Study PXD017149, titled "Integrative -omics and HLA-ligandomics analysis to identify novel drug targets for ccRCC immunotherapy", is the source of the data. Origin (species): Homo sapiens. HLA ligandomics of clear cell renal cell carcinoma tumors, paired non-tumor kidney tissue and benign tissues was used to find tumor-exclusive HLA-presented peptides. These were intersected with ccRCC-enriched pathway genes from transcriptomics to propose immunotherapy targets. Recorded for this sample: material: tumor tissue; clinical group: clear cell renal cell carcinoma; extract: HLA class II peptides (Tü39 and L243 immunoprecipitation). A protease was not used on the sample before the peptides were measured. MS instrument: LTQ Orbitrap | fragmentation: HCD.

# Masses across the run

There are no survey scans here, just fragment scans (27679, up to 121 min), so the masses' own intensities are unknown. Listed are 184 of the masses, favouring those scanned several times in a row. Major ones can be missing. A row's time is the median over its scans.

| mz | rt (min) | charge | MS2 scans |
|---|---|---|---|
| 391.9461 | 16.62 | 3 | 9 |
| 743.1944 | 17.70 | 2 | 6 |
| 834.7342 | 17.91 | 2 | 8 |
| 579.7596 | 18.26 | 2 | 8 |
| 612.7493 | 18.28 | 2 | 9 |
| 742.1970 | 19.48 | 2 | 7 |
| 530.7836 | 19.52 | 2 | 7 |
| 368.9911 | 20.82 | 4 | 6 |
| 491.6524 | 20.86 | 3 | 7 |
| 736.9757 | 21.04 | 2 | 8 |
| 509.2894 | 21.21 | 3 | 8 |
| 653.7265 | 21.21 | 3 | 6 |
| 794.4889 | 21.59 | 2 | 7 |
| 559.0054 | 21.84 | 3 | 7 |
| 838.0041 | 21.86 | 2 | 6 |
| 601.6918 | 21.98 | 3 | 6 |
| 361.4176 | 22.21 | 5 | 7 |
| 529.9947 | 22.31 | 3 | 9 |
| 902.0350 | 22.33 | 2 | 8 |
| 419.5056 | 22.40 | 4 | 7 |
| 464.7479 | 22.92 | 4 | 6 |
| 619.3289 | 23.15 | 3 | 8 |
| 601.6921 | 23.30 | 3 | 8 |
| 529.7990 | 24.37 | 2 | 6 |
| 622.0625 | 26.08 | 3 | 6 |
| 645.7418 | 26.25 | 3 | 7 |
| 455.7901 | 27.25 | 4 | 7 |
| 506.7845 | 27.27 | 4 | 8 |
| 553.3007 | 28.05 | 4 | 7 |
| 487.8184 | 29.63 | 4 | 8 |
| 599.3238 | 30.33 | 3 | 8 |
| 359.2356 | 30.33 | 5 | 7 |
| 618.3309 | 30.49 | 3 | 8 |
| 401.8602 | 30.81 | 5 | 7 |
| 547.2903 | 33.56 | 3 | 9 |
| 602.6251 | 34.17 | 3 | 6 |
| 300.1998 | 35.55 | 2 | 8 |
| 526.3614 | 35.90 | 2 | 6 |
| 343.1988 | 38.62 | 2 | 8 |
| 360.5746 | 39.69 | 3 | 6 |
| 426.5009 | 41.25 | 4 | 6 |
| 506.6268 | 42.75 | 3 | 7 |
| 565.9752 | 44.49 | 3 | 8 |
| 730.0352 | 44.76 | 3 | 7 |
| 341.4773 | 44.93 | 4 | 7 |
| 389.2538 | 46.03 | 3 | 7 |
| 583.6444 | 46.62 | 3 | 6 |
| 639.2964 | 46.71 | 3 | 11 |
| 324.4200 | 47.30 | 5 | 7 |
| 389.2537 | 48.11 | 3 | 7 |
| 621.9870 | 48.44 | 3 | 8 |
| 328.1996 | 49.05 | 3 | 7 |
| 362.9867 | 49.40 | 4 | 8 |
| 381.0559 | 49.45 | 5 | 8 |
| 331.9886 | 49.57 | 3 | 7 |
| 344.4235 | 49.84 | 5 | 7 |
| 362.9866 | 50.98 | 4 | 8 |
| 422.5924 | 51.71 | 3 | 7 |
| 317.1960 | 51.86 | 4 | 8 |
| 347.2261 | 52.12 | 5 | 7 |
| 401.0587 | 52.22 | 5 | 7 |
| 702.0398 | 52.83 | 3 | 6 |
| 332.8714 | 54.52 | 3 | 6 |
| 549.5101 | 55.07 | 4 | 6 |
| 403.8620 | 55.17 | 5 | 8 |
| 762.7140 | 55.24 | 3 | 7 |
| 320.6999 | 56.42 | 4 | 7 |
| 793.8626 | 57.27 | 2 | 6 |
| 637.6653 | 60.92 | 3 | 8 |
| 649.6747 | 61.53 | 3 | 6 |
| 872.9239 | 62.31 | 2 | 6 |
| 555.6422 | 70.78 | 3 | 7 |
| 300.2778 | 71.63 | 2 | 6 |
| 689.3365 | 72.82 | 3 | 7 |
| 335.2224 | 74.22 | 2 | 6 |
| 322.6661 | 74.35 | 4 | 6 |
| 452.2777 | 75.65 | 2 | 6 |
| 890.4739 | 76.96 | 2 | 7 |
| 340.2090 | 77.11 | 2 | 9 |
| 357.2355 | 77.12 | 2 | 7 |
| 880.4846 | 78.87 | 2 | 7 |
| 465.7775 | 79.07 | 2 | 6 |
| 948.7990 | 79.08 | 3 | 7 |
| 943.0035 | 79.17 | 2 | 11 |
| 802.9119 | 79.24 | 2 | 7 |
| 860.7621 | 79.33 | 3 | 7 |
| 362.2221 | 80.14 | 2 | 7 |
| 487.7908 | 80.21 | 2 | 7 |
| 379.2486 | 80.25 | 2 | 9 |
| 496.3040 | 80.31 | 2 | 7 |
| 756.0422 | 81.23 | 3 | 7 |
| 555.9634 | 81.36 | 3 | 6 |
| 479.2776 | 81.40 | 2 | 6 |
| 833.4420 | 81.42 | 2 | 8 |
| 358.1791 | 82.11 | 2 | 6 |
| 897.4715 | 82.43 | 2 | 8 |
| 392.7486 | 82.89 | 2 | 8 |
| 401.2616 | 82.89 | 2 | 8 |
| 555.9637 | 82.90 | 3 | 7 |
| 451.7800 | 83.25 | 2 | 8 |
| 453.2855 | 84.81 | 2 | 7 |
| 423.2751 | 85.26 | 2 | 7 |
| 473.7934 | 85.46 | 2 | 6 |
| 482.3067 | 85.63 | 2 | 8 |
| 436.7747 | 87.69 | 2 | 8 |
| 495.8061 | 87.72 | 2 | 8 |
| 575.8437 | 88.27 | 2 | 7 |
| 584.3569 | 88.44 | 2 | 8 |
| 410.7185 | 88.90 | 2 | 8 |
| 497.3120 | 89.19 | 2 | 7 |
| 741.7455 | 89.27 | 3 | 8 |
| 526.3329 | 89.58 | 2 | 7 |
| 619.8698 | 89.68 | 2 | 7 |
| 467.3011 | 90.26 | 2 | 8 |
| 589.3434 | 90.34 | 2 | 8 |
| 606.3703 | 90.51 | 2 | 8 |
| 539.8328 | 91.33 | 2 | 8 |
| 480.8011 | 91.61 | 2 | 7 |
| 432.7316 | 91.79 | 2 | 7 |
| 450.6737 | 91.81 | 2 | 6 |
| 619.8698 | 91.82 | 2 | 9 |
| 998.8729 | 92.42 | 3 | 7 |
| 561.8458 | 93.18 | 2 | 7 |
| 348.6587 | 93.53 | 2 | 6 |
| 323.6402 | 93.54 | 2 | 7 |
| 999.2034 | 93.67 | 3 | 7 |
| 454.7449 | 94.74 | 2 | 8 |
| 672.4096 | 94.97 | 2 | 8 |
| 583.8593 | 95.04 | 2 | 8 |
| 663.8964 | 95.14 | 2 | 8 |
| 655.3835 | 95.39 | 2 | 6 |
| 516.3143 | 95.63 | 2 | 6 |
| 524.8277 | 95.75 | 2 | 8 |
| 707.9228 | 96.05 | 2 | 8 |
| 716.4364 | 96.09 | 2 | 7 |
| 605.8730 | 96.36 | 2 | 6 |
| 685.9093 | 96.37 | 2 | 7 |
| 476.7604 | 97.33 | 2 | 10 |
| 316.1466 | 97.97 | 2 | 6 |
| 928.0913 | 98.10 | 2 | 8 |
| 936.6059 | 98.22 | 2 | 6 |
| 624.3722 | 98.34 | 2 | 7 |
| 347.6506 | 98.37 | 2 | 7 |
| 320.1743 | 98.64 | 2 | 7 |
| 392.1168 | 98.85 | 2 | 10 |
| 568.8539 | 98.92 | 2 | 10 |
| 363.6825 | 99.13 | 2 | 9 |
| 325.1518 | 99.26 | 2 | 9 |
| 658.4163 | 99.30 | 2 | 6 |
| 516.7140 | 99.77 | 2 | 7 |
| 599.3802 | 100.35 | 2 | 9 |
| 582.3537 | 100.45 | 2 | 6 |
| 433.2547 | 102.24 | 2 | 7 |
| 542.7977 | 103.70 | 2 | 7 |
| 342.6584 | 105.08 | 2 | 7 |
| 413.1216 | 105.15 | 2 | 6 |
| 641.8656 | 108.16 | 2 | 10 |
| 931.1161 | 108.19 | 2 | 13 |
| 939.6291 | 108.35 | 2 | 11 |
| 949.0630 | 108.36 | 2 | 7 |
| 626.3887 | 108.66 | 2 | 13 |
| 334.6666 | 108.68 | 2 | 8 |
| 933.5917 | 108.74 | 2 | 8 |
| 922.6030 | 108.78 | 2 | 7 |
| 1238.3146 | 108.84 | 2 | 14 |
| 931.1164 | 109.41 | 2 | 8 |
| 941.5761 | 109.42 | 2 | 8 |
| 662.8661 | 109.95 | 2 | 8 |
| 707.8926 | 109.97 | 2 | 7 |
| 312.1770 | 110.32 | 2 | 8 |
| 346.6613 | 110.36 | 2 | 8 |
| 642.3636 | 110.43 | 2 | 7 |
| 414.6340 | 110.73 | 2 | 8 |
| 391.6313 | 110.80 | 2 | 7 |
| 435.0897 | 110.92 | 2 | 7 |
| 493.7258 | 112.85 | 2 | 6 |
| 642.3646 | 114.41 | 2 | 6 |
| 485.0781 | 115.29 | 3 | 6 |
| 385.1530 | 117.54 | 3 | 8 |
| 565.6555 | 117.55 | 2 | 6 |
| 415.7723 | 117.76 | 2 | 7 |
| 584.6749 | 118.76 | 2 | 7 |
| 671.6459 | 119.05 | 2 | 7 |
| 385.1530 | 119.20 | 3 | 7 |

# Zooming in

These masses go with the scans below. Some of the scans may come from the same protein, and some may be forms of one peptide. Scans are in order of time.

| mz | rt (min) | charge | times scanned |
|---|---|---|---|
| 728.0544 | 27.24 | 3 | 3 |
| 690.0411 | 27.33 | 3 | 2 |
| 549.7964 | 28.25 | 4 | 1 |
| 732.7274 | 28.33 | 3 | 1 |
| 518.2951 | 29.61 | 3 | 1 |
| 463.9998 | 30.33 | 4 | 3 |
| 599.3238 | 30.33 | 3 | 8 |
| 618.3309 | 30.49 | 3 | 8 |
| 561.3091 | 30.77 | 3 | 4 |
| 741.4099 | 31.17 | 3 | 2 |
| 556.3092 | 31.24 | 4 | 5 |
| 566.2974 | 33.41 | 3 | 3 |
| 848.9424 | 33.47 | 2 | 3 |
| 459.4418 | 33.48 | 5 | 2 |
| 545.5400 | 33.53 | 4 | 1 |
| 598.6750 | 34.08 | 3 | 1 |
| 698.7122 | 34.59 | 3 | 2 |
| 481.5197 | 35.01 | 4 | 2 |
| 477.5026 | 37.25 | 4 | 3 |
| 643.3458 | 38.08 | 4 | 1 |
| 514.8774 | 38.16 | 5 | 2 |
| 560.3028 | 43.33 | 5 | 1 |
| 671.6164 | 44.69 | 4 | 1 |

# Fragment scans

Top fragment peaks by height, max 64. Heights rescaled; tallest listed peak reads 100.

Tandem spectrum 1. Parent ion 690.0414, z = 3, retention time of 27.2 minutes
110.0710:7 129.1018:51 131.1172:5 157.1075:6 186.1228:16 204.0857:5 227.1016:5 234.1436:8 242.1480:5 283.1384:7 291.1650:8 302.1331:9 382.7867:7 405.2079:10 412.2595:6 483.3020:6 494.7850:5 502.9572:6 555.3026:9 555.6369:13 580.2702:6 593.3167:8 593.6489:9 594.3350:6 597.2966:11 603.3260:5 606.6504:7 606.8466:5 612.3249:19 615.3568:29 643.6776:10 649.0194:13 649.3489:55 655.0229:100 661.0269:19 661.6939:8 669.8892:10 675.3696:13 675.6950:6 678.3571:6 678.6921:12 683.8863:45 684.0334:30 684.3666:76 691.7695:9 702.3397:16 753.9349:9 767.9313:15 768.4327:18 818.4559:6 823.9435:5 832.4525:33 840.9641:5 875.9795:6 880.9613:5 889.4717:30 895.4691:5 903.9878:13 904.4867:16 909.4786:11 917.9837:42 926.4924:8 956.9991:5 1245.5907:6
Peak labels:
234.1436 y2 +KS
291.1650 y3 +G
405.2079 y4 +N
702.3397 y7 +PAE
1245.5907 y11
483.3020 b4
412.2595 b7++ +IQV
615.3568 b10++ +YSR
683.8863 b11++ +H
767.9313 b13++ +PA
832.4525 b14++ +E
889.4717 b15++ +N
917.9837 b16++ +G
606.8466 b10-NH3++
675.3696 b11-NH3++
823.9435 b14-NH3++
880.9613 b15-NH3++
909.4786 b16-NH3++
684.0334 parent-H2O+++
684.3666 parent-NH3+++
186.1228 internal GK
242.1480 internal IQ
597.2966 internal PAENGK
110.0710 immonium H
768.4327 b13++ 13C
Plausible peptides:
#1 RTPKIQVYSRHPAENGKS (confidence 90%)
Source protein: Beta-2-microglobulin (B2M, P61769)

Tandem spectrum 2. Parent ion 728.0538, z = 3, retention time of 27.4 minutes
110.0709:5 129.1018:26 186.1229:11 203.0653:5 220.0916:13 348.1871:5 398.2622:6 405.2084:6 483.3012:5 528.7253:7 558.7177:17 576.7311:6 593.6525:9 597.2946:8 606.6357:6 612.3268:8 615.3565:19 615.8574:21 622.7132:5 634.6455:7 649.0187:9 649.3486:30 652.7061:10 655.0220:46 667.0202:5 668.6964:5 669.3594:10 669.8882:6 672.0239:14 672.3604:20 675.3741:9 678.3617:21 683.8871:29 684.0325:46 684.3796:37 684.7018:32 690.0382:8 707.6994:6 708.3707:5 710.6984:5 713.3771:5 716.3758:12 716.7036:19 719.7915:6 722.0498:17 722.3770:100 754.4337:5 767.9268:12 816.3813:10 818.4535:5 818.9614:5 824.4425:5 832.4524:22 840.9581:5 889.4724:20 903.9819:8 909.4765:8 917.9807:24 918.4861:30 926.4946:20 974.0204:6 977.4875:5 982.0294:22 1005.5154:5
Against scan 1, the neutral mass is about 114.04 Da heavier. The peaks in common include that scan's b4, b10++, b11++, b13++, b14++, b15++ and b16++. Moved by the same mass: that scan's y2 to 348.1871 (y3 here), y3 to 405.2084 (y4 here), y7 to 816.3813 (y8 here).
Peak labels:
220.0916 y2 +SN
348.1871 y3 +K
405.2084 y4 +G
816.3813 y8
483.3012 b4
615.3565 b10++
683.8871 b11++ +H
767.9268 b13++ +PA
832.4524 b14++ +E
889.4724 b15++ +N
917.9807 b16++ +G
982.0294 b17++ +K
203.0653 y2-NH3
675.3741 b11-NH3++
909.4765 b16-NH3++
722.0498 parent-H2O+++
722.3770 parent-NH3+++
597.2946 internal PAENGK
110.0709 immonium H
615.8574 b10++ 13C
918.4861 b16++ 13C
Plausible peptides:
#1 RTPKIQVYSRHPAENGKSN (confidence 90%)
Source protein: Beta-2-microglobulin (B2M, P61769)

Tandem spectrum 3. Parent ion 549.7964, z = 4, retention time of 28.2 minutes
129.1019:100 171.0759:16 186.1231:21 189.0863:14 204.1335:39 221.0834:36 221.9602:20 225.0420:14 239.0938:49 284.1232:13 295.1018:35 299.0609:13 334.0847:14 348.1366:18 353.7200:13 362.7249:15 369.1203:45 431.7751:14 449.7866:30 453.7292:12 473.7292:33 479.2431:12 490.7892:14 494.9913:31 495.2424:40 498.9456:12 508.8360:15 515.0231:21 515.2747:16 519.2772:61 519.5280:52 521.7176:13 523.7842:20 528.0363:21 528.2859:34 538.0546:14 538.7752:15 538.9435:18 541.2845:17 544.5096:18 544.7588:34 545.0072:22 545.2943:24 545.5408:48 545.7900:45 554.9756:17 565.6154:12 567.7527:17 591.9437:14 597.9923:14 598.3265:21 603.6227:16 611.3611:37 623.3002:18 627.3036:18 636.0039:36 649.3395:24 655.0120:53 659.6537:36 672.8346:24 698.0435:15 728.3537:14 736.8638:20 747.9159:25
Peak labels:
623.3002 y11++
672.8346 y12++ +V
736.8638 y13++ +Q
611.3611 b5
362.7249 b6++ +I
747.9159 b12++
498.9456 b12+++
554.9756 b14+++ +PA
597.9923 b15+++ +E
636.0039 b16+++ +N
655.0120 b17+++ +G
728.3537 y13-NH3++
353.7200 b6-H2O++
545.2943 parent-H2O++++
545.5408 parent-NH3++++
545.7900 parent-NH3++++ 13C
598.3265 b15+++ 13C
Plausible peptides:
#1 QRTPKIQVYSRHPAENGKS (confidence 99%)
Source protein: Beta-2-microglobulin (B2M, P61769)

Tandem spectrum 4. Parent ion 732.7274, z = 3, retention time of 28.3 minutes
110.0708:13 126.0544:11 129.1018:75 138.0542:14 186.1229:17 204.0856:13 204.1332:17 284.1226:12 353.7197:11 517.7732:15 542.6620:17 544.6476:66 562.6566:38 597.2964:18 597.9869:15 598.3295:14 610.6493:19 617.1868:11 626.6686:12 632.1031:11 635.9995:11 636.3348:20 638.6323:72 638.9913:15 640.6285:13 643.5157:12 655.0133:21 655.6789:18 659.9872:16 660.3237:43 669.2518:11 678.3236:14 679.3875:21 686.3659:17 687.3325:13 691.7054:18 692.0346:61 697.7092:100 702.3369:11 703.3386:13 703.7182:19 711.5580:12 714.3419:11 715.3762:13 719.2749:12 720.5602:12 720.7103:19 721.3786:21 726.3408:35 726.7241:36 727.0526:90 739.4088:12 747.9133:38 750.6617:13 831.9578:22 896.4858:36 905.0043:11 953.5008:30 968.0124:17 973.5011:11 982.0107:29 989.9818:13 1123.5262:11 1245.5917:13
Relative to scan 1, the neutral mass is about 128.06 Da heavier. Recurring here: that scan's y7 and y11. Shifted by that mass, divided by the ion's charge: that scan's b10++ to 679.3875 (b11++ here), b11++ to 747.9133 (b12++ here), b13++ to 831.9578 (b14++ here), b14++ to 896.4858 (b15++ here), b15++ to 953.5008 (b16++ here).
Peak labels:
702.3369 y7
1245.5917 y11
679.3875 b11++
747.9133 b12++ +H
831.9578 b14++ +PA
896.4858 b15++ +E
953.5008 b16++ +N
982.0107 b17++ +G
353.7197 b6-H2O++
973.5011 b17-NH3++
726.7241 parent-H2O+++
727.0526 parent-NH3+++
597.2964 internal PAENGK
110.0708 immonium H
Plausible peptides:
#1 QRTPKIQVYSRHPAENGKS (confidence 90%)
Source protein: Beta-2-microglobulin (B2M, P61769)

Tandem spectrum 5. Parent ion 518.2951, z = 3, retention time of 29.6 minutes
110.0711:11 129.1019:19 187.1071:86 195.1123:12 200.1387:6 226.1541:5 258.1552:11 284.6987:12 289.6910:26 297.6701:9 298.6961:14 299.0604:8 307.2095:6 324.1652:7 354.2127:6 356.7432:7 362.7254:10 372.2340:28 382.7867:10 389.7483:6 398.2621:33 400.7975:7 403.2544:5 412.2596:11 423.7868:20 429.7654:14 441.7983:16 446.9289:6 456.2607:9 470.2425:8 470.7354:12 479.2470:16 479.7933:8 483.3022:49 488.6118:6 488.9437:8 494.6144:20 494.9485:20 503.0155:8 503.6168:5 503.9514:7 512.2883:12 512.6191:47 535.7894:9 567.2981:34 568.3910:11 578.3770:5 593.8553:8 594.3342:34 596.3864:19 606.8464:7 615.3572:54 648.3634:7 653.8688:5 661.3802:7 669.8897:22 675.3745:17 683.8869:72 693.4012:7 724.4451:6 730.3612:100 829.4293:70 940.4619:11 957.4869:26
Compared with scan 1, the neutral mass is about 515.24 Da lighter. Recurring here: scan 1's b4, b7++, b10++ and b11++. Shifted by that mass: scan 1's y7 to 187.1071 (y2 here), y11 to 730.3612 (y6 here).
Peak labels:
187.1071 y2 +PA
324.1652 y3 +H
567.2981 y5 +SR
730.3612 y6 +Y
829.4293 y7 +V
957.4869 y8 +Q
479.2470 y8++
535.7894 y9++ +I
648.3634 y11++ +PK
258.1552 b2 +RT
483.3022 b4 +PK
596.3864 b5 +I
298.6961 b5++
724.4451 b6 +Q
362.7254 b6++
412.2596 b7++ +V
615.3572 b10++ +YSR
683.8869 b11++ +H
940.4619 y8-NH3
470.2425 y8-H2O++
470.7354 y8-NH3++
578.3770 b5-H2O
289.6910 b5-H2O++
354.2127 b6-NH3++
403.2544 b7-H2O++
606.8464 b10-NH3++
675.3745 b11-NH3++
568.3910 a5
512.2883 parent-H2O+++
512.6191 parent-NH3+++
226.1541 internal PK
110.0711 immonium H
Plausible peptides:
#1 RTPKIQVYSRHPA (confidence 99%)
Source protein: Beta-2-microglobulin (B2M, P61769)

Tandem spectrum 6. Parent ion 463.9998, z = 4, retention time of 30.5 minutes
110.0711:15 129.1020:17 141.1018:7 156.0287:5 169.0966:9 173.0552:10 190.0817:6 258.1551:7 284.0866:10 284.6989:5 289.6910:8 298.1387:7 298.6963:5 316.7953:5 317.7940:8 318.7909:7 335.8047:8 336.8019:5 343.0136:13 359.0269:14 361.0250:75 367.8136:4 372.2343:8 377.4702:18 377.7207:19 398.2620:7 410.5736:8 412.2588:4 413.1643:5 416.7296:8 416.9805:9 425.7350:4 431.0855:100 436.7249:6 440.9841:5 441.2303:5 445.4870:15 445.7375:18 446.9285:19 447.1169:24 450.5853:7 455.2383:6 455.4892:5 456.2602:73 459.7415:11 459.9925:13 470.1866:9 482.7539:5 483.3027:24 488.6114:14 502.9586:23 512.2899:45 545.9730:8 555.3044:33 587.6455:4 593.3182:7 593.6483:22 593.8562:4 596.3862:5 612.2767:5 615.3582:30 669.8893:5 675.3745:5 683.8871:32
Compared with scan 1, the neutral mass is about 215.13 Da lighter. Shared peaks include that scan's b4, b7++, b10++ and b11++. Moved by the same mass: that scan's y4 to 190.0817 (y2 here).
Peak labels:
190.0817 y2 +NG
258.1551 b2 +RT
483.3027 b4 +PK
596.3862 b5 +I
298.6963 b5++
412.2588 b7++ +QV
615.3582 b10++ +YSR
410.5736 b10+++
683.8871 b11++ +H
456.2602 b11+++
488.6114 b12+++ +P
512.2899 b13+++ +A
555.3044 b14+++ +E
593.3182 b15+++ +N
173.0552 y2-NH3
470.1866 y5-NH3
289.6910 b5-H2O++
675.3745 b11-NH3++
459.7415 parent-NH3++++
298.1387 internal PAE
110.0711 immonium H
459.9925 parent-NH3++++ 13C
Plausible peptides:
#1 RTPKIQVYSRHPAENG (confidence 99%)
Source protein: Beta-2-microglobulin (B2M, P61769)

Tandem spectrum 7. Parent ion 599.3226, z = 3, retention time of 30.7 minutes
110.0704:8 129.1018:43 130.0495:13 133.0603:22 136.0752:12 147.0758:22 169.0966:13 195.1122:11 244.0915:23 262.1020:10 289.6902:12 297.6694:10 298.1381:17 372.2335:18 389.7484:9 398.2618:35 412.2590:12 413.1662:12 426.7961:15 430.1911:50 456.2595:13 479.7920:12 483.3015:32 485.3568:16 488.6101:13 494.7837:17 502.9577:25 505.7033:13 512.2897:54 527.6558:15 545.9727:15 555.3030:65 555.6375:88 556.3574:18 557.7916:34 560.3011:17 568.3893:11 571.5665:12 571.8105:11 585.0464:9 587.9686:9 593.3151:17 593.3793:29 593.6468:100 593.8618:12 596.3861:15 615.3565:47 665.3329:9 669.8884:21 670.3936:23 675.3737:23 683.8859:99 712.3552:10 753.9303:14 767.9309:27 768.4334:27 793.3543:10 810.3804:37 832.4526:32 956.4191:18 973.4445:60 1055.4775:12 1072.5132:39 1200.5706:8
Relative to scan 6, this peptide measures about 57.02 Da lighter. The peaks in common include that scan's b4, b5, b7++, b10++ and b11++. Shifted by that mass: that scan's y2 to 133.0603 (y1 here).
Peak labels:
133.0603 y1 +N
262.1020 y2 +E
430.1911 y4 +PA
810.3804 y7 +SRH
973.4445 y8 +Y
1072.5132 y9 +V
1200.5706 y10 +Q
483.3015 b4
596.3861 b5 +I
412.2590 b7++ +QV
615.3565 b10++ +YSR
683.8859 b11++ +H
767.9309 b13++ +PA
832.4526 b14++ +E
244.0915 y2-H2O
413.1662 y4-NH3
793.3543 y7-NH3
956.4191 y8-NH3
1055.4775 y9-NH3
289.6902 b5-H2O++
675.3737 b11-NH3++
568.3893 a5
593.3151 parent-H2O+++
593.6468 parent-NH3+++
169.0966 internal PA
298.1381 internal PAE
110.0704 immonium H
136.0752 immonium Y
768.4334 b13++ 13C
Plausible peptides:
#1 RTPKIQVYSRHPAEN (confidence 99%)
Source protein: Beta-2-microglobulin (B2M, P61769)

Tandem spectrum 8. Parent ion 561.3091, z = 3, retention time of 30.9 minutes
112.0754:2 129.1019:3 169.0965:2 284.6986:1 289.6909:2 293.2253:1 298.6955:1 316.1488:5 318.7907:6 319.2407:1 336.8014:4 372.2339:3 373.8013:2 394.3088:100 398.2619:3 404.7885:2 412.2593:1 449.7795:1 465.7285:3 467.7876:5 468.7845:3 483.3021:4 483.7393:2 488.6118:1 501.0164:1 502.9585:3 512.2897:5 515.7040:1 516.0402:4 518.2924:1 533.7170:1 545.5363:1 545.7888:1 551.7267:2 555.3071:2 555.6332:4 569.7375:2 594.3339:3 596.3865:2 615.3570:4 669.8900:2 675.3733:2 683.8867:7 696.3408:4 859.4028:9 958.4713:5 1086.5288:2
Compared with scan 7, the neutral mass is about 114.04 Da lighter. Recurring here: that scan's b4, b5, b7++, b10++ and b11++. Shifted by that mass: that scan's y4 to 316.1488 (y3 here), y7 to 696.3408 (y6 here), y8 to 859.4028 (y7 here), y9 to 958.4713 (y8 here), y10 to 1086.5288 (y9 here).
Peak labels:
316.1488 y3 +PAE
696.3408 y6 +SRH
859.4028 y7 +Y
958.4713 y8 +V
1086.5288 y9 +Q
483.3021 b4
596.3865 b5 +I
298.6955 b5++
412.2593 b7++ +QV
615.3570 b10++ +YSR
683.8867 b11++ +H
289.6909 b5-H2O++
675.3733 b11-NH3++
555.3071 parent-H2O+++
555.6332 parent-NH3+++
Plausible peptides:
#1 RTPKIQVYSRHPAE (confidence 99%)
Source protein: Beta-2-microglobulin (B2M, P61769)

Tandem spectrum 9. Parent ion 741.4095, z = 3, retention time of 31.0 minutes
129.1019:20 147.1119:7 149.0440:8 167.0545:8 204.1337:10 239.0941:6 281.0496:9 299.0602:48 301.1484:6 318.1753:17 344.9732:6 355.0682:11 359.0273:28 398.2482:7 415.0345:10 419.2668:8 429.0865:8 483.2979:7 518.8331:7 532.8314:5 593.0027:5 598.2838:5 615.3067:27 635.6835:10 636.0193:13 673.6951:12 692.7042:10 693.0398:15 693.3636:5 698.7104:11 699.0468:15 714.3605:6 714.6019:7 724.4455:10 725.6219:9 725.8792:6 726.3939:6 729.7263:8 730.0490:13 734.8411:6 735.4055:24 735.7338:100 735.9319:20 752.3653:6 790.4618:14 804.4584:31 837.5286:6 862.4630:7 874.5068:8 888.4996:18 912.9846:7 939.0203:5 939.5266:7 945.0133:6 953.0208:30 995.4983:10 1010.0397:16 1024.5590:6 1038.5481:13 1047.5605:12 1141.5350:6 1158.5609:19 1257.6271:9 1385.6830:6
Peak labels:
147.1119 y1 +K
204.1337 y2 +G
318.1753 y3 +N
615.3067 y6 +PAE
752.3653 y7 +H
995.4983 y9 +SR
1158.5609 y10 +Y
1257.6271 y11 +V
1385.6830 y12 +Q
862.4630 y15++ +PKI
912.9846 y16++ +T
398.2482 b3 +IQR
724.4455 b6 +TPK
837.5286 b7 +I
419.2668 b7++
483.2979 b8++ +Q
532.8314 b9++ +V
735.9319 b12++ +YSR
804.4584 b13++ +H
888.4996 b15++ +PA
953.0208 b16++ +E
1010.0397 b17++ +N
1038.5481 b18++ +G
129.1019 y1-H2O
301.1484 y3-NH3
598.2838 y6-NH3
1141.5350 y10-NH3
735.4055 parent-H2O+++
735.7338 parent-NH3+++
Plausible peptides:
#1 IQRTPKIQVYSRHPAENGK (confidence 99%)
Source protein: Beta-2-microglobulin (B2M, P61769)

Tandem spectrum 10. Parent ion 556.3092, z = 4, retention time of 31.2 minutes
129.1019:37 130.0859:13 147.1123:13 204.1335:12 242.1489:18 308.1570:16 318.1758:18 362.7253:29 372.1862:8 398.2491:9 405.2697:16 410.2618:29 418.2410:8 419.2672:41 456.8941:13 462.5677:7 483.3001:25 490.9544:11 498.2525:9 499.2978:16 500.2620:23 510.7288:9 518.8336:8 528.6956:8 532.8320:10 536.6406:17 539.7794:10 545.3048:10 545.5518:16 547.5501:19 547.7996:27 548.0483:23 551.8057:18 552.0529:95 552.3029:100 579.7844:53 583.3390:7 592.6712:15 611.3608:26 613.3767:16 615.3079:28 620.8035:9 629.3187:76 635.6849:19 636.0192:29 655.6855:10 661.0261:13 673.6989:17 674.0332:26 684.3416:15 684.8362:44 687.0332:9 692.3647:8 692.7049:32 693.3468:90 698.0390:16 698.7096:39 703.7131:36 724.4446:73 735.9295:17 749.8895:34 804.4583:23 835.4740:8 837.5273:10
The same neutral mass as scan 9, at another charge and at about the same time. Shared peaks include that scan's b8++, b9++, b12++, b13++, y1, y2, y3 and y6.
Peak labels:
147.1123 y1 +K
204.1335 y2 +G
318.1758 y3 +N
615.3079 y6 +PAE
308.1570 y6++
498.2525 y9++ +SRH
579.7844 y10++ +Y
629.3187 y11++ +V
693.3468 y12++ +Q
462.5677 y12+++
749.8895 y13++ +I
500.2620 y13+++
661.0261 y17+++
703.7131 y18+++ +Q
242.1489 b2 +IQ
398.2491 b3 +R
499.2978 b4 +T
724.4446 b6 +PK
362.7253 b6++
837.5273 b7 +I
419.2672 b7++
483.3001 b8++ +Q
532.8320 b9++ +V
735.9295 b12++ +YSR
490.9544 b12+++
804.4583 b13++ +H
536.6406 b13+++
592.6712 b15+++ +PA
635.6849 b16+++ +E
673.6989 b17+++ +N
692.7049 b18+++ +G
129.1019 y1-H2O
130.0859 y1-NH3
620.8035 y11-NH3++
684.3416 y12-H2O++
684.8362 y12-NH3++
410.2618 b7-H2O++
551.8057 parent-H2O++++
552.0529 parent-NH3++++
552.3029 parent-NH3++++ 13C
636.0192 b16+++ 13C
674.0332 b17+++ 13C
Plausible peptides:
#1 IQRTPKIQVYSRHPAENGK (confidence 99%)
Source protein: Beta-2-microglobulin (B2M, P61769)

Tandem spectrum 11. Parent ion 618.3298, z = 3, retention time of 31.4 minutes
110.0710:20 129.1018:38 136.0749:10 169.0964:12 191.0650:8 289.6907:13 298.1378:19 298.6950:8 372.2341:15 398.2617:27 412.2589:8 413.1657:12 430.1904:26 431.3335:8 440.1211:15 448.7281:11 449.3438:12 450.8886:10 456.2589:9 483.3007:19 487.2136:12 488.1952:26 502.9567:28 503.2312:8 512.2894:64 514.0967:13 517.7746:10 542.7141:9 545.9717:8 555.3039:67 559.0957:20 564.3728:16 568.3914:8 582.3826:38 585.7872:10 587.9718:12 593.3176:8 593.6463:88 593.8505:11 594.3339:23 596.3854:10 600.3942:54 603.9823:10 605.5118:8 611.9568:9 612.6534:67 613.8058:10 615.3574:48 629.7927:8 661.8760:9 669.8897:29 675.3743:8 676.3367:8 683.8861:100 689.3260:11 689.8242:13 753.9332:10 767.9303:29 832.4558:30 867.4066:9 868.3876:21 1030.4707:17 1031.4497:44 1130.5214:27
Same neutral mass as scan 6, at another charge. Recurring here: scan 6's b4, b5, b5++, b7++, b10++ and b11++.
Peak labels:
487.2136 y5
867.4066 y8 +SRH
1030.4707 y9 +Y
483.3007 b4
596.3854 b5 +I
298.6950 b5++
412.2589 b7++ +QV
615.3574 b10++ +YSR
683.8861 b11++ +H
767.9303 b13++ +PA
832.4558 b14++ +E
289.6907 b5-H2O++
675.3743 b11-NH3++
568.3914 a5
612.6534 parent-NH3+++
298.1378 internal PAE
110.0710 immonium H
136.0749 immonium Y
Plausible peptides:
#1 RTPKIQVYSRHPAENG (confidence 99%)
Source protein: Beta-2-microglobulin (B2M, P61769)

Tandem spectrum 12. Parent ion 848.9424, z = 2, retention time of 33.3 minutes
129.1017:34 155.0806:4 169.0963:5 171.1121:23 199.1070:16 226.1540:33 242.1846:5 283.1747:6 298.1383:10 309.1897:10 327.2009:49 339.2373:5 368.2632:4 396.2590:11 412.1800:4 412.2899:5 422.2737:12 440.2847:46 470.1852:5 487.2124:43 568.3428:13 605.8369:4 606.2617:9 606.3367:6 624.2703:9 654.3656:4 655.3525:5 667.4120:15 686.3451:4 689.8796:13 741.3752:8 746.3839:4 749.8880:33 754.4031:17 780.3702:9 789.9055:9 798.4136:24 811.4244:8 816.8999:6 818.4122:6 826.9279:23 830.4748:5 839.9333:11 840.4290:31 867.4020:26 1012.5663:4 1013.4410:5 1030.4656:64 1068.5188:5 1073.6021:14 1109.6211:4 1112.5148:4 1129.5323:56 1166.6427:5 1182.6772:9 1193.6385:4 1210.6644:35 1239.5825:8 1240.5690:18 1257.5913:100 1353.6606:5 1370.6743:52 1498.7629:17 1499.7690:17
Relative to scan 11, this peptide measures about 156.10 Da lighter. Shared peaks include that scan's y5, y8 and y9. Moved by the same mass, divided by the ion's charge: scan 11's b4 to 327.2009 (b3 here), b5 to 440.2847 (b4 here), b11++ to 605.8369 (b10++ here), b13++ to 689.8796 (b12++ here), b14++ to 754.4031 (b13++ here).
Peak labels:
487.2124 y5
624.2703 y6 +H
780.3702 y7 +R
867.4020 y8 +S
1030.4656 y9 +Y
1129.5323 y10 +V
1257.5913 y11 +Q
1370.6743 y12 +I
1498.7629 y13 +K
749.8880 y13++
798.4136 y14++ +P
199.1070 b2 +TP
327.2009 b3 +K
440.2847 b4 +I
568.3428 b5 +Q
667.4120 b6 +V
830.4748 b7 +Y
1073.6021 b9 +SR
1210.6644 b10 +H
605.8369 b10++
654.3656 b11++ +P
689.8796 b12++ +A
754.4031 b13++ +E
811.4244 b14++ +N
470.1852 y5-NH3
606.2617 y6-H2O
1013.4410 y9-NH3
1112.5148 y10-NH3
1239.5825 y11-H2O
1240.5690 y11-NH3
741.3752 y13-NH3++
789.9055 y14-NH3++
309.1897 b3-H2O
422.2737 b4-H2O
1193.6385 b10-NH3
171.1121 a2
412.2899 a4
839.9333 parent-H2O++
840.4290 parent-NH3++
169.0963 internal PA
226.1540 internal PK
242.1846 internal KI
298.1383 internal PAE
339.2373 internal PKI
412.1800 internal PAEN
1499.7690 y13 13C
Plausible peptides:
#1 TPKIQVYSRHPAENG (confidence 99%)
Source protein: Beta-2-microglobulin (B2M, P61769)

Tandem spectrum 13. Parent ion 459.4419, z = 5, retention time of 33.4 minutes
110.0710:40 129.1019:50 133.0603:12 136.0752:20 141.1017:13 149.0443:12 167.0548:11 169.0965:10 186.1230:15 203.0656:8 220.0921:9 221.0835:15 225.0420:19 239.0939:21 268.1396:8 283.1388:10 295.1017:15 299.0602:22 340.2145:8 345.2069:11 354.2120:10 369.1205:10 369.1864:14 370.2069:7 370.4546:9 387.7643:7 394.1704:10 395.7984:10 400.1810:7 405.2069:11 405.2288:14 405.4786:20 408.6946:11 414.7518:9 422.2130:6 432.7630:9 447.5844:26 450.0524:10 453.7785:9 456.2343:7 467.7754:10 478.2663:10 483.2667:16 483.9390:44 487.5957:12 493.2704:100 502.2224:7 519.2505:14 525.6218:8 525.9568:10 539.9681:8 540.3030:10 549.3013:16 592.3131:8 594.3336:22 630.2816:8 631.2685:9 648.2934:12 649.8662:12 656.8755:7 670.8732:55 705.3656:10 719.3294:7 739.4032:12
Compared with scan 2, this peptide measures about 111.03 Da heavier. Shared peaks include scan 2's y2 and y4. Moved by the same mass, divided by the ion's charge: scan 2's b4 to 594.3336 (b5 here), b10++ to 670.8732 (b11++ here), b11++ to 739.4032 (b12++ here).
Peak labels:
133.0603 y1 +N
220.0921 y2 +S
405.2069 y4 +GK
519.2505 y5 +N
648.2934 y6 +E
719.3294 y7 +A
408.6946 y8++ +P
268.1396 b2 +(pyro)-QR
369.1864 b3 +T
594.3336 b5 +PK
354.2120 b6++ +I
467.7754 b8++ +QV
549.3013 b9++ +Y
670.8732 b11++ +SR
447.5844 b11+++
739.4032 b12++ +H
493.2704 b12+++
525.6218 b13+++ +P
592.3131 b15+++ +AE
203.0656 y2-NH3
502.2224 y5-NH3
630.2816 y6-H2O
631.2685 y6-NH3
400.1810 y8-NH3++
345.2069 b6-H2O++
540.3030 b9-H2O++
141.1017 internal PA-CO
169.0965 internal PA
186.1230 internal GK
110.0710 immonium H
136.0752 immonium Y
525.9568 b13+++ 13C
Plausible peptides:
#1 (pyro)-QRTPKIQVYSRHPAENGKSN (confidence 99%)
Source protein: Beta-2-microglobulin (B2M, P61769)

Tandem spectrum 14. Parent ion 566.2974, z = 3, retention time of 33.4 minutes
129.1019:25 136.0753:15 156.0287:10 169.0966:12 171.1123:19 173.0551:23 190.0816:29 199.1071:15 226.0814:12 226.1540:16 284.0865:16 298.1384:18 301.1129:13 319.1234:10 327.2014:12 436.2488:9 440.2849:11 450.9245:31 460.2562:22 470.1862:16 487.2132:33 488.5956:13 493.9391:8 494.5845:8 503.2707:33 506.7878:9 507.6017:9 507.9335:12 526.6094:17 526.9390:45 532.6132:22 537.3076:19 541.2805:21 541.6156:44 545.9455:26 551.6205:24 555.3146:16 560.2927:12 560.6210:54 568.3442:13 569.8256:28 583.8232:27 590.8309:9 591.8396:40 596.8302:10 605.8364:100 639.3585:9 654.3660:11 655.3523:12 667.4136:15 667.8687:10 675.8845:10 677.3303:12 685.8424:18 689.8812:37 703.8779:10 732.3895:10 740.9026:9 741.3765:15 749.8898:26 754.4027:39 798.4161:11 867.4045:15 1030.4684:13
The same neutral mass as scan 12, at another charge and at about the same time. The peaks in common include that scan's b11++, b12++, b13++, y5, y8, y9, y13++ and y14++.
Peak labels:
190.0816 y2 +NG
319.1234 y3 +E
487.2132 y5 +PA
867.4045 y8 +SRH
1030.4684 y9 +Y
685.8424 y12++ +IQV
749.8898 y13++ +K
798.4161 y14++ +P
532.6132 y14+++
199.1071 b2 +TP
327.2014 b3 +K
440.2849 b4 +I
568.3442 b5 +Q
667.4136 b6 +V
537.3076 b9++ +YSR
605.8364 b10++ +H
654.3660 b11++ +P
689.8812 b12++ +A
754.4027 b13++ +E
173.0551 y2-NH3
301.1129 y3-H2O
470.1862 y5-NH3
677.3303 y12-NH3++
741.3765 y13-NH3++
596.8302 b10-H2O++
171.1123 a2
560.2927 parent-H2O+++
560.6210 parent-NH3+++
169.0966 internal PA
226.1540 internal PK
298.1384 internal PAE
136.0753 immonium Y
Plausible peptides:
#1 TPKIQVYSRHPAENG (confidence 99%)
Source protein: Beta-2-microglobulin (B2M, P61769)

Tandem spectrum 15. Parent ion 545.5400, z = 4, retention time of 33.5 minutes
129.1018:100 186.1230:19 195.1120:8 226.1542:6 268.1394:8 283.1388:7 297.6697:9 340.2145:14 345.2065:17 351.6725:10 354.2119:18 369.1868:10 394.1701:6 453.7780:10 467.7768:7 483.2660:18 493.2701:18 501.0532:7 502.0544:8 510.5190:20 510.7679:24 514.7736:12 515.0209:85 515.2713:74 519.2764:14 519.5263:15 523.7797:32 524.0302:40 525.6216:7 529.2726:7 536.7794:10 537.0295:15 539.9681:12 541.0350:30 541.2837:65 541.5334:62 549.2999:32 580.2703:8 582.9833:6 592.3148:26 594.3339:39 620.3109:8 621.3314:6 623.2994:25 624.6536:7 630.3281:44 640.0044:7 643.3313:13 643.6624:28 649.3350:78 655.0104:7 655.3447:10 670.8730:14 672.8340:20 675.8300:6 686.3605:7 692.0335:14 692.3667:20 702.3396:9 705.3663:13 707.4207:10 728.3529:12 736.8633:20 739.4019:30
Compared with scan 3, the neutral mass is about 17.03 Da lighter. The peaks in common include that scan's y11++, y12++ and y13++. Moved by the same mass, divided by the ion's charge: scan 3's b5 to 594.3339, b6++ to 354.2119, b12++ to 739.4019, b12+++ to 493.2701, b15+++ to 592.3148.
Peak labels:
702.3396 y7
351.6725 y7++
623.2994 y11++
672.8340 y12++ +V
736.8633 y13++ +Q
529.2726 y14+++ +I
268.1394 b2 +(pyro)-QR
369.1868 b3 +T
594.3339 b5 +PK
297.6697 b5++
707.4207 b6 +I
354.2119 b6++
467.7768 b8++ +QV
670.8730 b11++ +YSR
739.4019 b12++ +H
493.2701 b12+++
525.6216 b13+++ +P
592.3148 b15+++ +AE
630.3281 b16+++ +N
649.3350 b17+++ +G
692.0335 b18+++ +K
728.3529 y13-NH3++
345.2065 b6-H2O++
541.0350 parent-H2O++++
541.2837 parent-NH3++++
186.1230 internal GK
226.1542 internal PK
541.5334 parent-NH3++++ 13C
692.3667 b18+++ 13C
Plausible peptides:
#1 (pyro)-QRTPKIQVYSRHPAENGKS (confidence 99%)
Source protein: Beta-2-microglobulin (B2M, P61769)

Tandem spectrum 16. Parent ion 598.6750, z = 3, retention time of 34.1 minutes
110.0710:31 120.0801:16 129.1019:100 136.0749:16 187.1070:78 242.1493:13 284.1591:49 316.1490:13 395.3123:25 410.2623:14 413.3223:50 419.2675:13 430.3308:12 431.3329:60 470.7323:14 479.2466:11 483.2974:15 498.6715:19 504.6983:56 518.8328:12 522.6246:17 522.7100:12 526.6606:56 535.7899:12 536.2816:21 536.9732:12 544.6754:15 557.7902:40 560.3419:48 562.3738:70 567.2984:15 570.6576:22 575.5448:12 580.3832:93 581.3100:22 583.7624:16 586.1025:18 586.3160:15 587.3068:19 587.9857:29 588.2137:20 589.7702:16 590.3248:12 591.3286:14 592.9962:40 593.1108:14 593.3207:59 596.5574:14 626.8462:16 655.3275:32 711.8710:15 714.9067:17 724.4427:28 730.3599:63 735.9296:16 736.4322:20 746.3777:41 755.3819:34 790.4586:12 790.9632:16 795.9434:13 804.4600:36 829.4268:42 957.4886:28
Relative to scan 5, the neutral mass is about 241.14 Da heavier. Shared peaks include scan 5's y2, y5, y6, y7, y8, y8++ and y9++. Shifted by that mass, divided by the ion's charge: scan 5's b4 to 724.4427 (b6 here), b5++ to 419.2675 (b7++ here), b6++ to 483.2974 (b8++ here), b10++ to 735.9296 (b12++ here), b11++ to 804.4600 (b13++ here).
Peak labels:
187.1070 y2 +PA
567.2984 y5 +SRH
730.3599 y6 +Y
829.4268 y7 +V
957.4886 y8 +Q
479.2466 y8++
535.7899 y9++ +I
242.1493 b2 +IQ
724.4427 b6
419.2675 b7++ +I
483.2974 b8++ +Q
735.9296 b12++
804.4600 b13++ +H
470.7323 y8-NH3++
591.3286 y10-NH3++
410.2623 b7-H2O++
795.9434 b13-NH3++
592.9962 parent-NH3+++
110.0710 immonium H
136.0749 immonium Y
736.4322 b12++ 13C
Plausible peptides:
#1 IQRTPKIQVYSRHPA (confidence 99%)
Source protein: Beta-2-microglobulin (B2M, P61769)

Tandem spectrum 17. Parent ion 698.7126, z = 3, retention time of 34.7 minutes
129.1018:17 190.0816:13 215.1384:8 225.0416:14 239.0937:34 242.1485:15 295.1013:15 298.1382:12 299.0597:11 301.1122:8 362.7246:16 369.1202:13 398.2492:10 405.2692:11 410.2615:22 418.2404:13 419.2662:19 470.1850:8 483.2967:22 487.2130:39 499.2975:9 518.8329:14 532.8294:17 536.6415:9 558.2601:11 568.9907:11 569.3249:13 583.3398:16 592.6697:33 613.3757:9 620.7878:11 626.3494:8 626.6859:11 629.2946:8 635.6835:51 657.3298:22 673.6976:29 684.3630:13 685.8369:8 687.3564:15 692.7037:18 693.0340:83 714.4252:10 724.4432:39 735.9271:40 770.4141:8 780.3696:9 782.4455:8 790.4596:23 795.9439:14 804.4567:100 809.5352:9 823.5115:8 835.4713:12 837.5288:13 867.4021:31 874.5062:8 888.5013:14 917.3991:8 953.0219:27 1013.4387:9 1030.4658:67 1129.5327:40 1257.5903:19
Relative to scan 9, the neutral mass is about 128.09 Da lighter. The peaks in common include scan 9's b7, b7++, b8++, b9++, b12++, b13++, b15++ and b16++. Moved by the same mass: that scan's y3 to 190.0816 (y2 here), y6 to 487.2130 (y5 here), y9 to 867.4021 (y8 here), y10 to 1030.4658 (y9 here), y11 to 1129.5327 (y10 here).
Peak labels:
190.0816 y2 +NG
487.2130 y5 +PAE
780.3696 y7 +RH
867.4021 y8 +S
1030.4658 y9 +Y
1129.5327 y10 +V
1257.5903 y11 +Q
629.2946 y11++
685.8369 y12++ +I
242.1485 b2 +IQ
398.2492 b3 +R
499.2975 b4 +T
724.4432 b6 +PK
362.7246 b6++
837.5288 b7 +I
419.2662 b7++
483.2967 b8++ +Q
532.8294 b9++ +V
735.9271 b12++ +YSR
804.4567 b13++ +H
888.5013 b15++ +PA
953.0219 b16++ +E
301.1122 y3-H2O
470.1850 y5-NH3
1013.4387 y9-NH3
620.7878 y11-NH3++
410.2615 b7-H2O++
795.9439 b13-NH3++
809.5352 a7
692.7037 parent-H2O+++
693.0340 parent-NH3+++
298.1382 internal PAE
Plausible peptides:
#1 IQRTPKIQVYSRHPAENG (confidence 99%)
Source protein: Beta-2-microglobulin (B2M, P61769)

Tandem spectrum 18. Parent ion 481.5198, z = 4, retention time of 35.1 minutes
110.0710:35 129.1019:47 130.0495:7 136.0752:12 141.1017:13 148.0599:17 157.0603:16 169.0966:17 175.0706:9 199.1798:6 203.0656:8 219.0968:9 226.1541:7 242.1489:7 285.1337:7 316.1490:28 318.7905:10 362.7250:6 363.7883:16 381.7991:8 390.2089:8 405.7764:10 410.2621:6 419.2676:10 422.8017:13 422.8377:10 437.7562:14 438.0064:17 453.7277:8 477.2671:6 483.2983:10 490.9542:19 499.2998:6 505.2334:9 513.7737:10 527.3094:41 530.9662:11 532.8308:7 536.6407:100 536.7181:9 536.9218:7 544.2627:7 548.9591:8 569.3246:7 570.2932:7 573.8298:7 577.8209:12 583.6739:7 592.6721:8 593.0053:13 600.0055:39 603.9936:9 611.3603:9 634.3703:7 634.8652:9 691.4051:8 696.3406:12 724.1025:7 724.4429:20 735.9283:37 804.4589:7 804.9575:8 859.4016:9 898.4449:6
Relative to scan 16, this peptide measures about 129.05 Da heavier. Recurring here: scan 16's b2, b6, b7++, b8++, b12++ and b13++. Shifted by that mass: that scan's y2 to 316.1490 (y3 here), y5 to 696.3406 (y6 here), y6 to 859.4016 (y7 here).
Peak labels:
148.0599 y1 +E
219.0968 y2 +A
316.1490 y3 +P
696.3406 y6 +SRH
859.4016 y7 +Y
603.9936 y15+++
242.1489 b2 +IQ
499.2998 b4 +RT
724.4429 b6 +PK
362.7250 b6++
419.2676 b7++ +I
483.2983 b8++ +Q
532.8308 b9++ +V
735.9283 b12++ +YSR
490.9542 b12+++
804.4589 b13++ +H
536.6407 b13+++
592.6721 b15+++ +PA
130.0495 y1-H2O
410.2621 b7-H2O++
141.1017 internal PA-CO
169.0966 internal PA
226.1541 internal PK
544.2627 internal YSRH
110.0710 immonium H
136.0752 immonium Y
593.0053 b15+++ 13C
804.9575 b13++ 13C
Plausible peptides:
#1 IQRTPKIQVYSRHPAE (confidence 99%)
Source protein: Beta-2-microglobulin (B2M, P61769)

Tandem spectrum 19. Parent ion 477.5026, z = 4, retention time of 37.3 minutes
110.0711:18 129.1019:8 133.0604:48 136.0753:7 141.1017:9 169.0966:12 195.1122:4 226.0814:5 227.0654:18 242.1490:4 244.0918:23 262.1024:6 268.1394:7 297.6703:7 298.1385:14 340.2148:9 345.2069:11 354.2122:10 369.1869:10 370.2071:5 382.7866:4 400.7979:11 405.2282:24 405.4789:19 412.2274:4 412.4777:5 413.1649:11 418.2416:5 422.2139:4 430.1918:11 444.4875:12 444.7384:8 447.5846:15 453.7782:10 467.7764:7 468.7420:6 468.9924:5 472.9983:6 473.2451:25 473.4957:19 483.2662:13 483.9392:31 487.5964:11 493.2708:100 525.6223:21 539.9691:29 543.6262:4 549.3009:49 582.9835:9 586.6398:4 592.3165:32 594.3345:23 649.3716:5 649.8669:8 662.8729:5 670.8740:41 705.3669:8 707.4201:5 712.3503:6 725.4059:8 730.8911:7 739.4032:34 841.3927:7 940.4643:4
Relative to scan 15, the neutral mass is about 272.15 Da lighter. Shared peaks include scan 15's b6, b6++, b8++, b11++, b12++, b12+++, b13+++ and b15+++. Shifted by that mass: that scan's y7 to 430.1918 (y4 here).
Peak labels:
133.0604 y1 +N
262.1024 y2 +E
430.1918 y4 +PA
268.1394 b2 +(pyro)-QR
369.1869 b3 +T
594.3345 b5 +PK
297.6703 b5++
707.4201 b6 +I
354.2122 b6++
418.2416 b7++ +Q
467.7764 b8++ +V
670.8740 b11++ +YSR
447.5846 b11+++
739.4032 b12++ +H
493.2708 b12+++
525.6223 b13+++ +P
592.3165 b15+++ +AE
244.0918 y2-H2O
413.1649 y4-NH3
345.2069 b6-H2O++
730.8911 b12-NH3++
472.9983 parent-H2O++++
473.2451 parent-NH3++++
141.1017 internal PA-CO
169.0966 internal PA
242.1490 internal IQ
298.1385 internal PAE
110.0711 immonium H
136.0753 immonium Y
473.4957 parent-NH3++++ 13C
Plausible peptides:
#1 (pyro)-QRTPKIQVYSRHPAEN (confidence 99%)
Source protein: Beta-2-microglobulin (B2M, P61769)

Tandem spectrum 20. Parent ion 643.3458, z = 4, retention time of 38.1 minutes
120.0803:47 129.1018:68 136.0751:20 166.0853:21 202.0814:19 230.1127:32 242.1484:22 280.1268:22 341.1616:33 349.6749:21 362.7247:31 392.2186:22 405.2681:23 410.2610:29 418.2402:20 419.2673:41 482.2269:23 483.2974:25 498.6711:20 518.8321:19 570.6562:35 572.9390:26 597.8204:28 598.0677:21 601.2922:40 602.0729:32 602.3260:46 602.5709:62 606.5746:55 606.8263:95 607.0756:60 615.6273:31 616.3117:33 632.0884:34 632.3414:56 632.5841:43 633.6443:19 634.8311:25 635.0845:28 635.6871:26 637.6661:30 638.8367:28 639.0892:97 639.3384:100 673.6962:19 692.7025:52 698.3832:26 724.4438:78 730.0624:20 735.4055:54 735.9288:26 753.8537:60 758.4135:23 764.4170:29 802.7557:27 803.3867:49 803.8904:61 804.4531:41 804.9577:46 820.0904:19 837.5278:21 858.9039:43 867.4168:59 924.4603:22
Against scan 10, the neutral mass is about 348.15 Da heavier. Shared peaks include that scan's b7, b7++, b8++, b12++, b13++, b16+++, b17+++ and b18+++. Moved by the same mass, divided by the ion's charge: that scan's y6++ to 482.2269 (y9++ here), y10++ to 753.8537 (y13++ here), y11++ to 803.3867 (y14++ here), y12++ to 867.4168 (y15++ here), y13+++ to 616.3117 (y16+++ here).
Peak labels:
166.0853 y1 +F
280.1268 y2 +N
482.2269 y9++
753.8537 y13++
803.3867 y14++ +V
867.4168 y15++ +Q
616.3117 y16+++ +I
242.1484 b2 +IQ
724.4438 b6
362.7247 b6++
837.5278 b7 +I
419.2673 b7++
483.2974 b8++ +Q
735.9288 b12++
804.4531 b13++ +H
635.6871 b16+++ +PAE
673.6962 b17+++ +N
692.7025 b18+++ +G
735.4055 b19+++ +K
764.4170 b20+++ +S
858.9039 y15-NH3++
410.2610 b7-H2O++
638.8367 parent-H2O++++
639.0892 parent-NH3++++
202.0814 internal SN
120.0803 immonium F
136.0751 immonium Y
639.3384 parent-NH3++++ 13C
803.8904 y14++ 13C
804.9577 b13++ 13C
Plausible peptides:
#1 IQRTPKIQVYSRHPAENGKSNF (confidence 99%)
Source protein: Beta-2-microglobulin (B2M, P61769)

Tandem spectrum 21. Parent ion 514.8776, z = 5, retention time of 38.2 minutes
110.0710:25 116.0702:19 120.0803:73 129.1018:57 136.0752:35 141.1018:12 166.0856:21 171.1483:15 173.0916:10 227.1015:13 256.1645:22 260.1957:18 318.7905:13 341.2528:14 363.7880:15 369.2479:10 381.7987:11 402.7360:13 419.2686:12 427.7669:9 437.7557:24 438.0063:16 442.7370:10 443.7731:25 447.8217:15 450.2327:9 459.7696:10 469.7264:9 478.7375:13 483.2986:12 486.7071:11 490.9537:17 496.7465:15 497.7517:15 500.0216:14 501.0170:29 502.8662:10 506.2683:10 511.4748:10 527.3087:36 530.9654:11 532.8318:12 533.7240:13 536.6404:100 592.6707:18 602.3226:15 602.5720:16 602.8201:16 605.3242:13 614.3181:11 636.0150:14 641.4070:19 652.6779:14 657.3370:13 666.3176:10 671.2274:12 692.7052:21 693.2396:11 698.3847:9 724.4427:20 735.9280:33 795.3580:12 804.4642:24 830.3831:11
The same neutral mass as scan 20, in a different charge state and at about the same time. The peaks in common include that scan's b6, b7++, b8++, b12++, b13++, b18+++ and y1.
Peak labels:
166.0856 y1 +F
666.3176 y6
795.3580 y7 +E
724.4427 b6
419.2686 b7++ +I
483.2986 b8++ +Q
532.8318 b9++ +V
735.9280 b12++ +YSR
490.9537 b12+++
804.4642 b13++ +H
536.6404 b13+++
592.6707 b15+++ +PA
692.7052 b18+++ +ENG
511.4748 parent-NH3^5
506.2683 internal VYSR
110.0710 immonium H
120.0803 immonium F
136.0752 immonium Y
Plausible peptides:
#1 IQRTPKIQVYSRHPAENGKSNF (confidence 90%)
Source protein: Beta-2-microglobulin (B2M, P61769)

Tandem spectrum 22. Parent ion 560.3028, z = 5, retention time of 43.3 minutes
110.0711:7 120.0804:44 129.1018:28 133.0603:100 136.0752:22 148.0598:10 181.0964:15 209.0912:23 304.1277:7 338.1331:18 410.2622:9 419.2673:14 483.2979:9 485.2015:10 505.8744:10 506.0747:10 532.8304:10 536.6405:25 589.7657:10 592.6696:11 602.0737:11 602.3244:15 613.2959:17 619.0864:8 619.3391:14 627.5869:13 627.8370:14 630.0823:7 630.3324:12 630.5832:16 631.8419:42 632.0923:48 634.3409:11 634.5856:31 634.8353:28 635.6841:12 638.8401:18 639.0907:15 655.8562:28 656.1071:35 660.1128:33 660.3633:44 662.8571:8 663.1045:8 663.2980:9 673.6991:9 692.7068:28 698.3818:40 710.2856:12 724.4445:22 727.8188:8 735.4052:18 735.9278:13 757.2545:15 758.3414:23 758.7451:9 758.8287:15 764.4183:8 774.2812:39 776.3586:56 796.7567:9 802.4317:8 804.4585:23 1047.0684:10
Against scan 20, the neutral mass is about 227.12 Da heavier. Recurring here: scan 20's b8++, b12++, b13++, b16+++, b17+++, b18+++, b19+++ and b20+++.
Peak labels:
133.0603 y1 +N
724.4445 b6
419.2673 b7++ +I
483.2979 b8++ +Q
532.8304 b9++ +V
735.9278 b12++ +YSR
804.4585 b13++ +H
536.6405 b13+++
592.6696 b15+++ +PA
635.6841 b16+++ +E
673.6991 b17+++ +N
692.7068 b18+++ +G
735.4052 b19+++ +K
764.4183 b20+++ +S
802.4317 b21+++ +N
410.2622 b7-H2O++
110.0711 immonium H
120.0804 immonium F
136.0752 immonium Y
Plausible peptides:
#1 IQRTPKIQVYSRHPAENGKSNFLN (confidence 99%)
Source protein: Beta-2-microglobulin (B2M, P61769)

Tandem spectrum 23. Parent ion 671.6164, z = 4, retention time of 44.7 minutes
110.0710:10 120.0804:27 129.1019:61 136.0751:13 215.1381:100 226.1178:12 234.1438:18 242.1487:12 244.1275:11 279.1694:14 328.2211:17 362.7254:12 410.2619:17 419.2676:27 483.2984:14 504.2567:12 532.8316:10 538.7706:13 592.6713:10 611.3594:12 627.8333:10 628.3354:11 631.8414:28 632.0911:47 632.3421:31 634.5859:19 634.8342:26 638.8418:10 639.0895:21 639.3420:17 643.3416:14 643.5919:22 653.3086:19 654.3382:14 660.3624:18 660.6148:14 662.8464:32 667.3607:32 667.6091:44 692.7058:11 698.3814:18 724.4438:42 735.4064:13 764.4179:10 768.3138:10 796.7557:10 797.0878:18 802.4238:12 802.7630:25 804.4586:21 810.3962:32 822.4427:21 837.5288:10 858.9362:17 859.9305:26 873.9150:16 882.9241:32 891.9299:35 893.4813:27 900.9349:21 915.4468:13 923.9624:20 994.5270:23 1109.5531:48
Against scan 20, the neutral mass is about 113.08 Da heavier. The peaks in common include that scan's b6++, b7, b7++, b8++, b13++, b18+++, b19+++ and b20+++. Shifted by that mass, divided by the ion's charge: that scan's y1 to 279.1694 (y2 here), y9++ to 538.7706 (y10++ here), y13++ to 810.3962 (y14++ here), y14++ to 859.9305 (y15++ here), y15++ to 923.9624 (y16++ here).
Peak labels:
279.1694 y2 +FL
538.7706 y10++
810.3962 y14++
859.9305 y15++ +V
923.9624 y16++ +Q
643.3416 y22++++
242.1487 b2 +IQ
724.4438 b6
362.7254 b6++
837.5288 b7 +I
419.2676 b7++
483.2984 b8++ +Q
532.8316 b9++ +V
804.4586 b13++
592.6713 b15+++ +PA
692.7058 b18+++ +ENG
735.4064 b19+++ +K
764.4179 b20+++ +S
802.4238 b21+++ +N
915.4468 y16-NH3++
410.2619 b7-H2O++
667.3607 parent-NH3++++
110.0710 immonium H
120.0804 immonium F
136.0751 immonium Y
643.5919 y22++++ 13C
667.6091 parent-NH3++++ 13C
802.7630 b21+++ 13C
Plausible peptides:
#1 IQRTPKIQVYSRHPAENGKSNFL (confidence 99%)
Source protein: Beta-2-microglobulin (B2M, P61769)

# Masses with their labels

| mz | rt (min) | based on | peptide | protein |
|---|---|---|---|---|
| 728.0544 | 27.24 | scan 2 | RTPKIQVYSRHPAENGKSN | B2M |
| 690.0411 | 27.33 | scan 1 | RTPKIQVYSRHPAENGKS | B2M |
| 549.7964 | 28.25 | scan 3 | QRTPKIQVYSRHPAENGKS | B2M |
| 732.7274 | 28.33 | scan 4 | QRTPKIQVYSRHPAENGKS | B2M |
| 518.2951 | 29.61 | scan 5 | RTPKIQVYSRHPA | B2M |
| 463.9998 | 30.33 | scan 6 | RTPKIQVYSRHPAENG | B2M |
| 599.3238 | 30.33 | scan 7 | RTPKIQVYSRHPAEN | B2M |
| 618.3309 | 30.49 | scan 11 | RTPKIQVYSRHPAENG | B2M |
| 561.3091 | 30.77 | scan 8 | RTPKIQVYSRHPAE | B2M |
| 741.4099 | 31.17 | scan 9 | IQRTPKIQVYSRHPAENGK | B2M |
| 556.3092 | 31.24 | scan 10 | IQRTPKIQVYSRHPAENGK | B2M |
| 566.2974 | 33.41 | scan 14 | TPKIQVYSRHPAENG | B2M |
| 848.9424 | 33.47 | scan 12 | TPKIQVYSRHPAENG | B2M |
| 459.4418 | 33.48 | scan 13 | (pyro)-QRTPKIQVYSRHPAENGKSN | B2M |
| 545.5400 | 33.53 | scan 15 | (pyro)-QRTPKIQVYSRHPAENGKS | B2M |
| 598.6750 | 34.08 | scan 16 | IQRTPKIQVYSRHPA | B2M |
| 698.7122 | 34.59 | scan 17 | IQRTPKIQVYSRHPAENG | B2M |
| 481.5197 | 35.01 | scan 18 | IQRTPKIQVYSRHPAE | B2M |
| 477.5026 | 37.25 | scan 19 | (pyro)-QRTPKIQVYSRHPAEN | B2M |
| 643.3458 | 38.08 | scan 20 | IQRTPKIQVYSRHPAENGKSNF | B2M |
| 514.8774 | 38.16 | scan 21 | IQRTPKIQVYSRHPAENGKSNF | B2M |
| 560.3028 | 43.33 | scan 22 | IQRTPKIQVYSRHPAENGKSNFLN | B2M |
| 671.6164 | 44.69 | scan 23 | IQRTPKIQVYSRHPAENGKSNFL | B2M |

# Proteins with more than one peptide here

- Scans 1, 2, 3, 4, 5, 6, 7, 8, 9, 10, 11, 12, 13, 14, 15, 16, 17, 18, 19, 20, 21, 22 and 23: 17 peptides of Beta-2-microglobulin (B2M, P61769). These scans cover residues 21-44 of its 119 residues.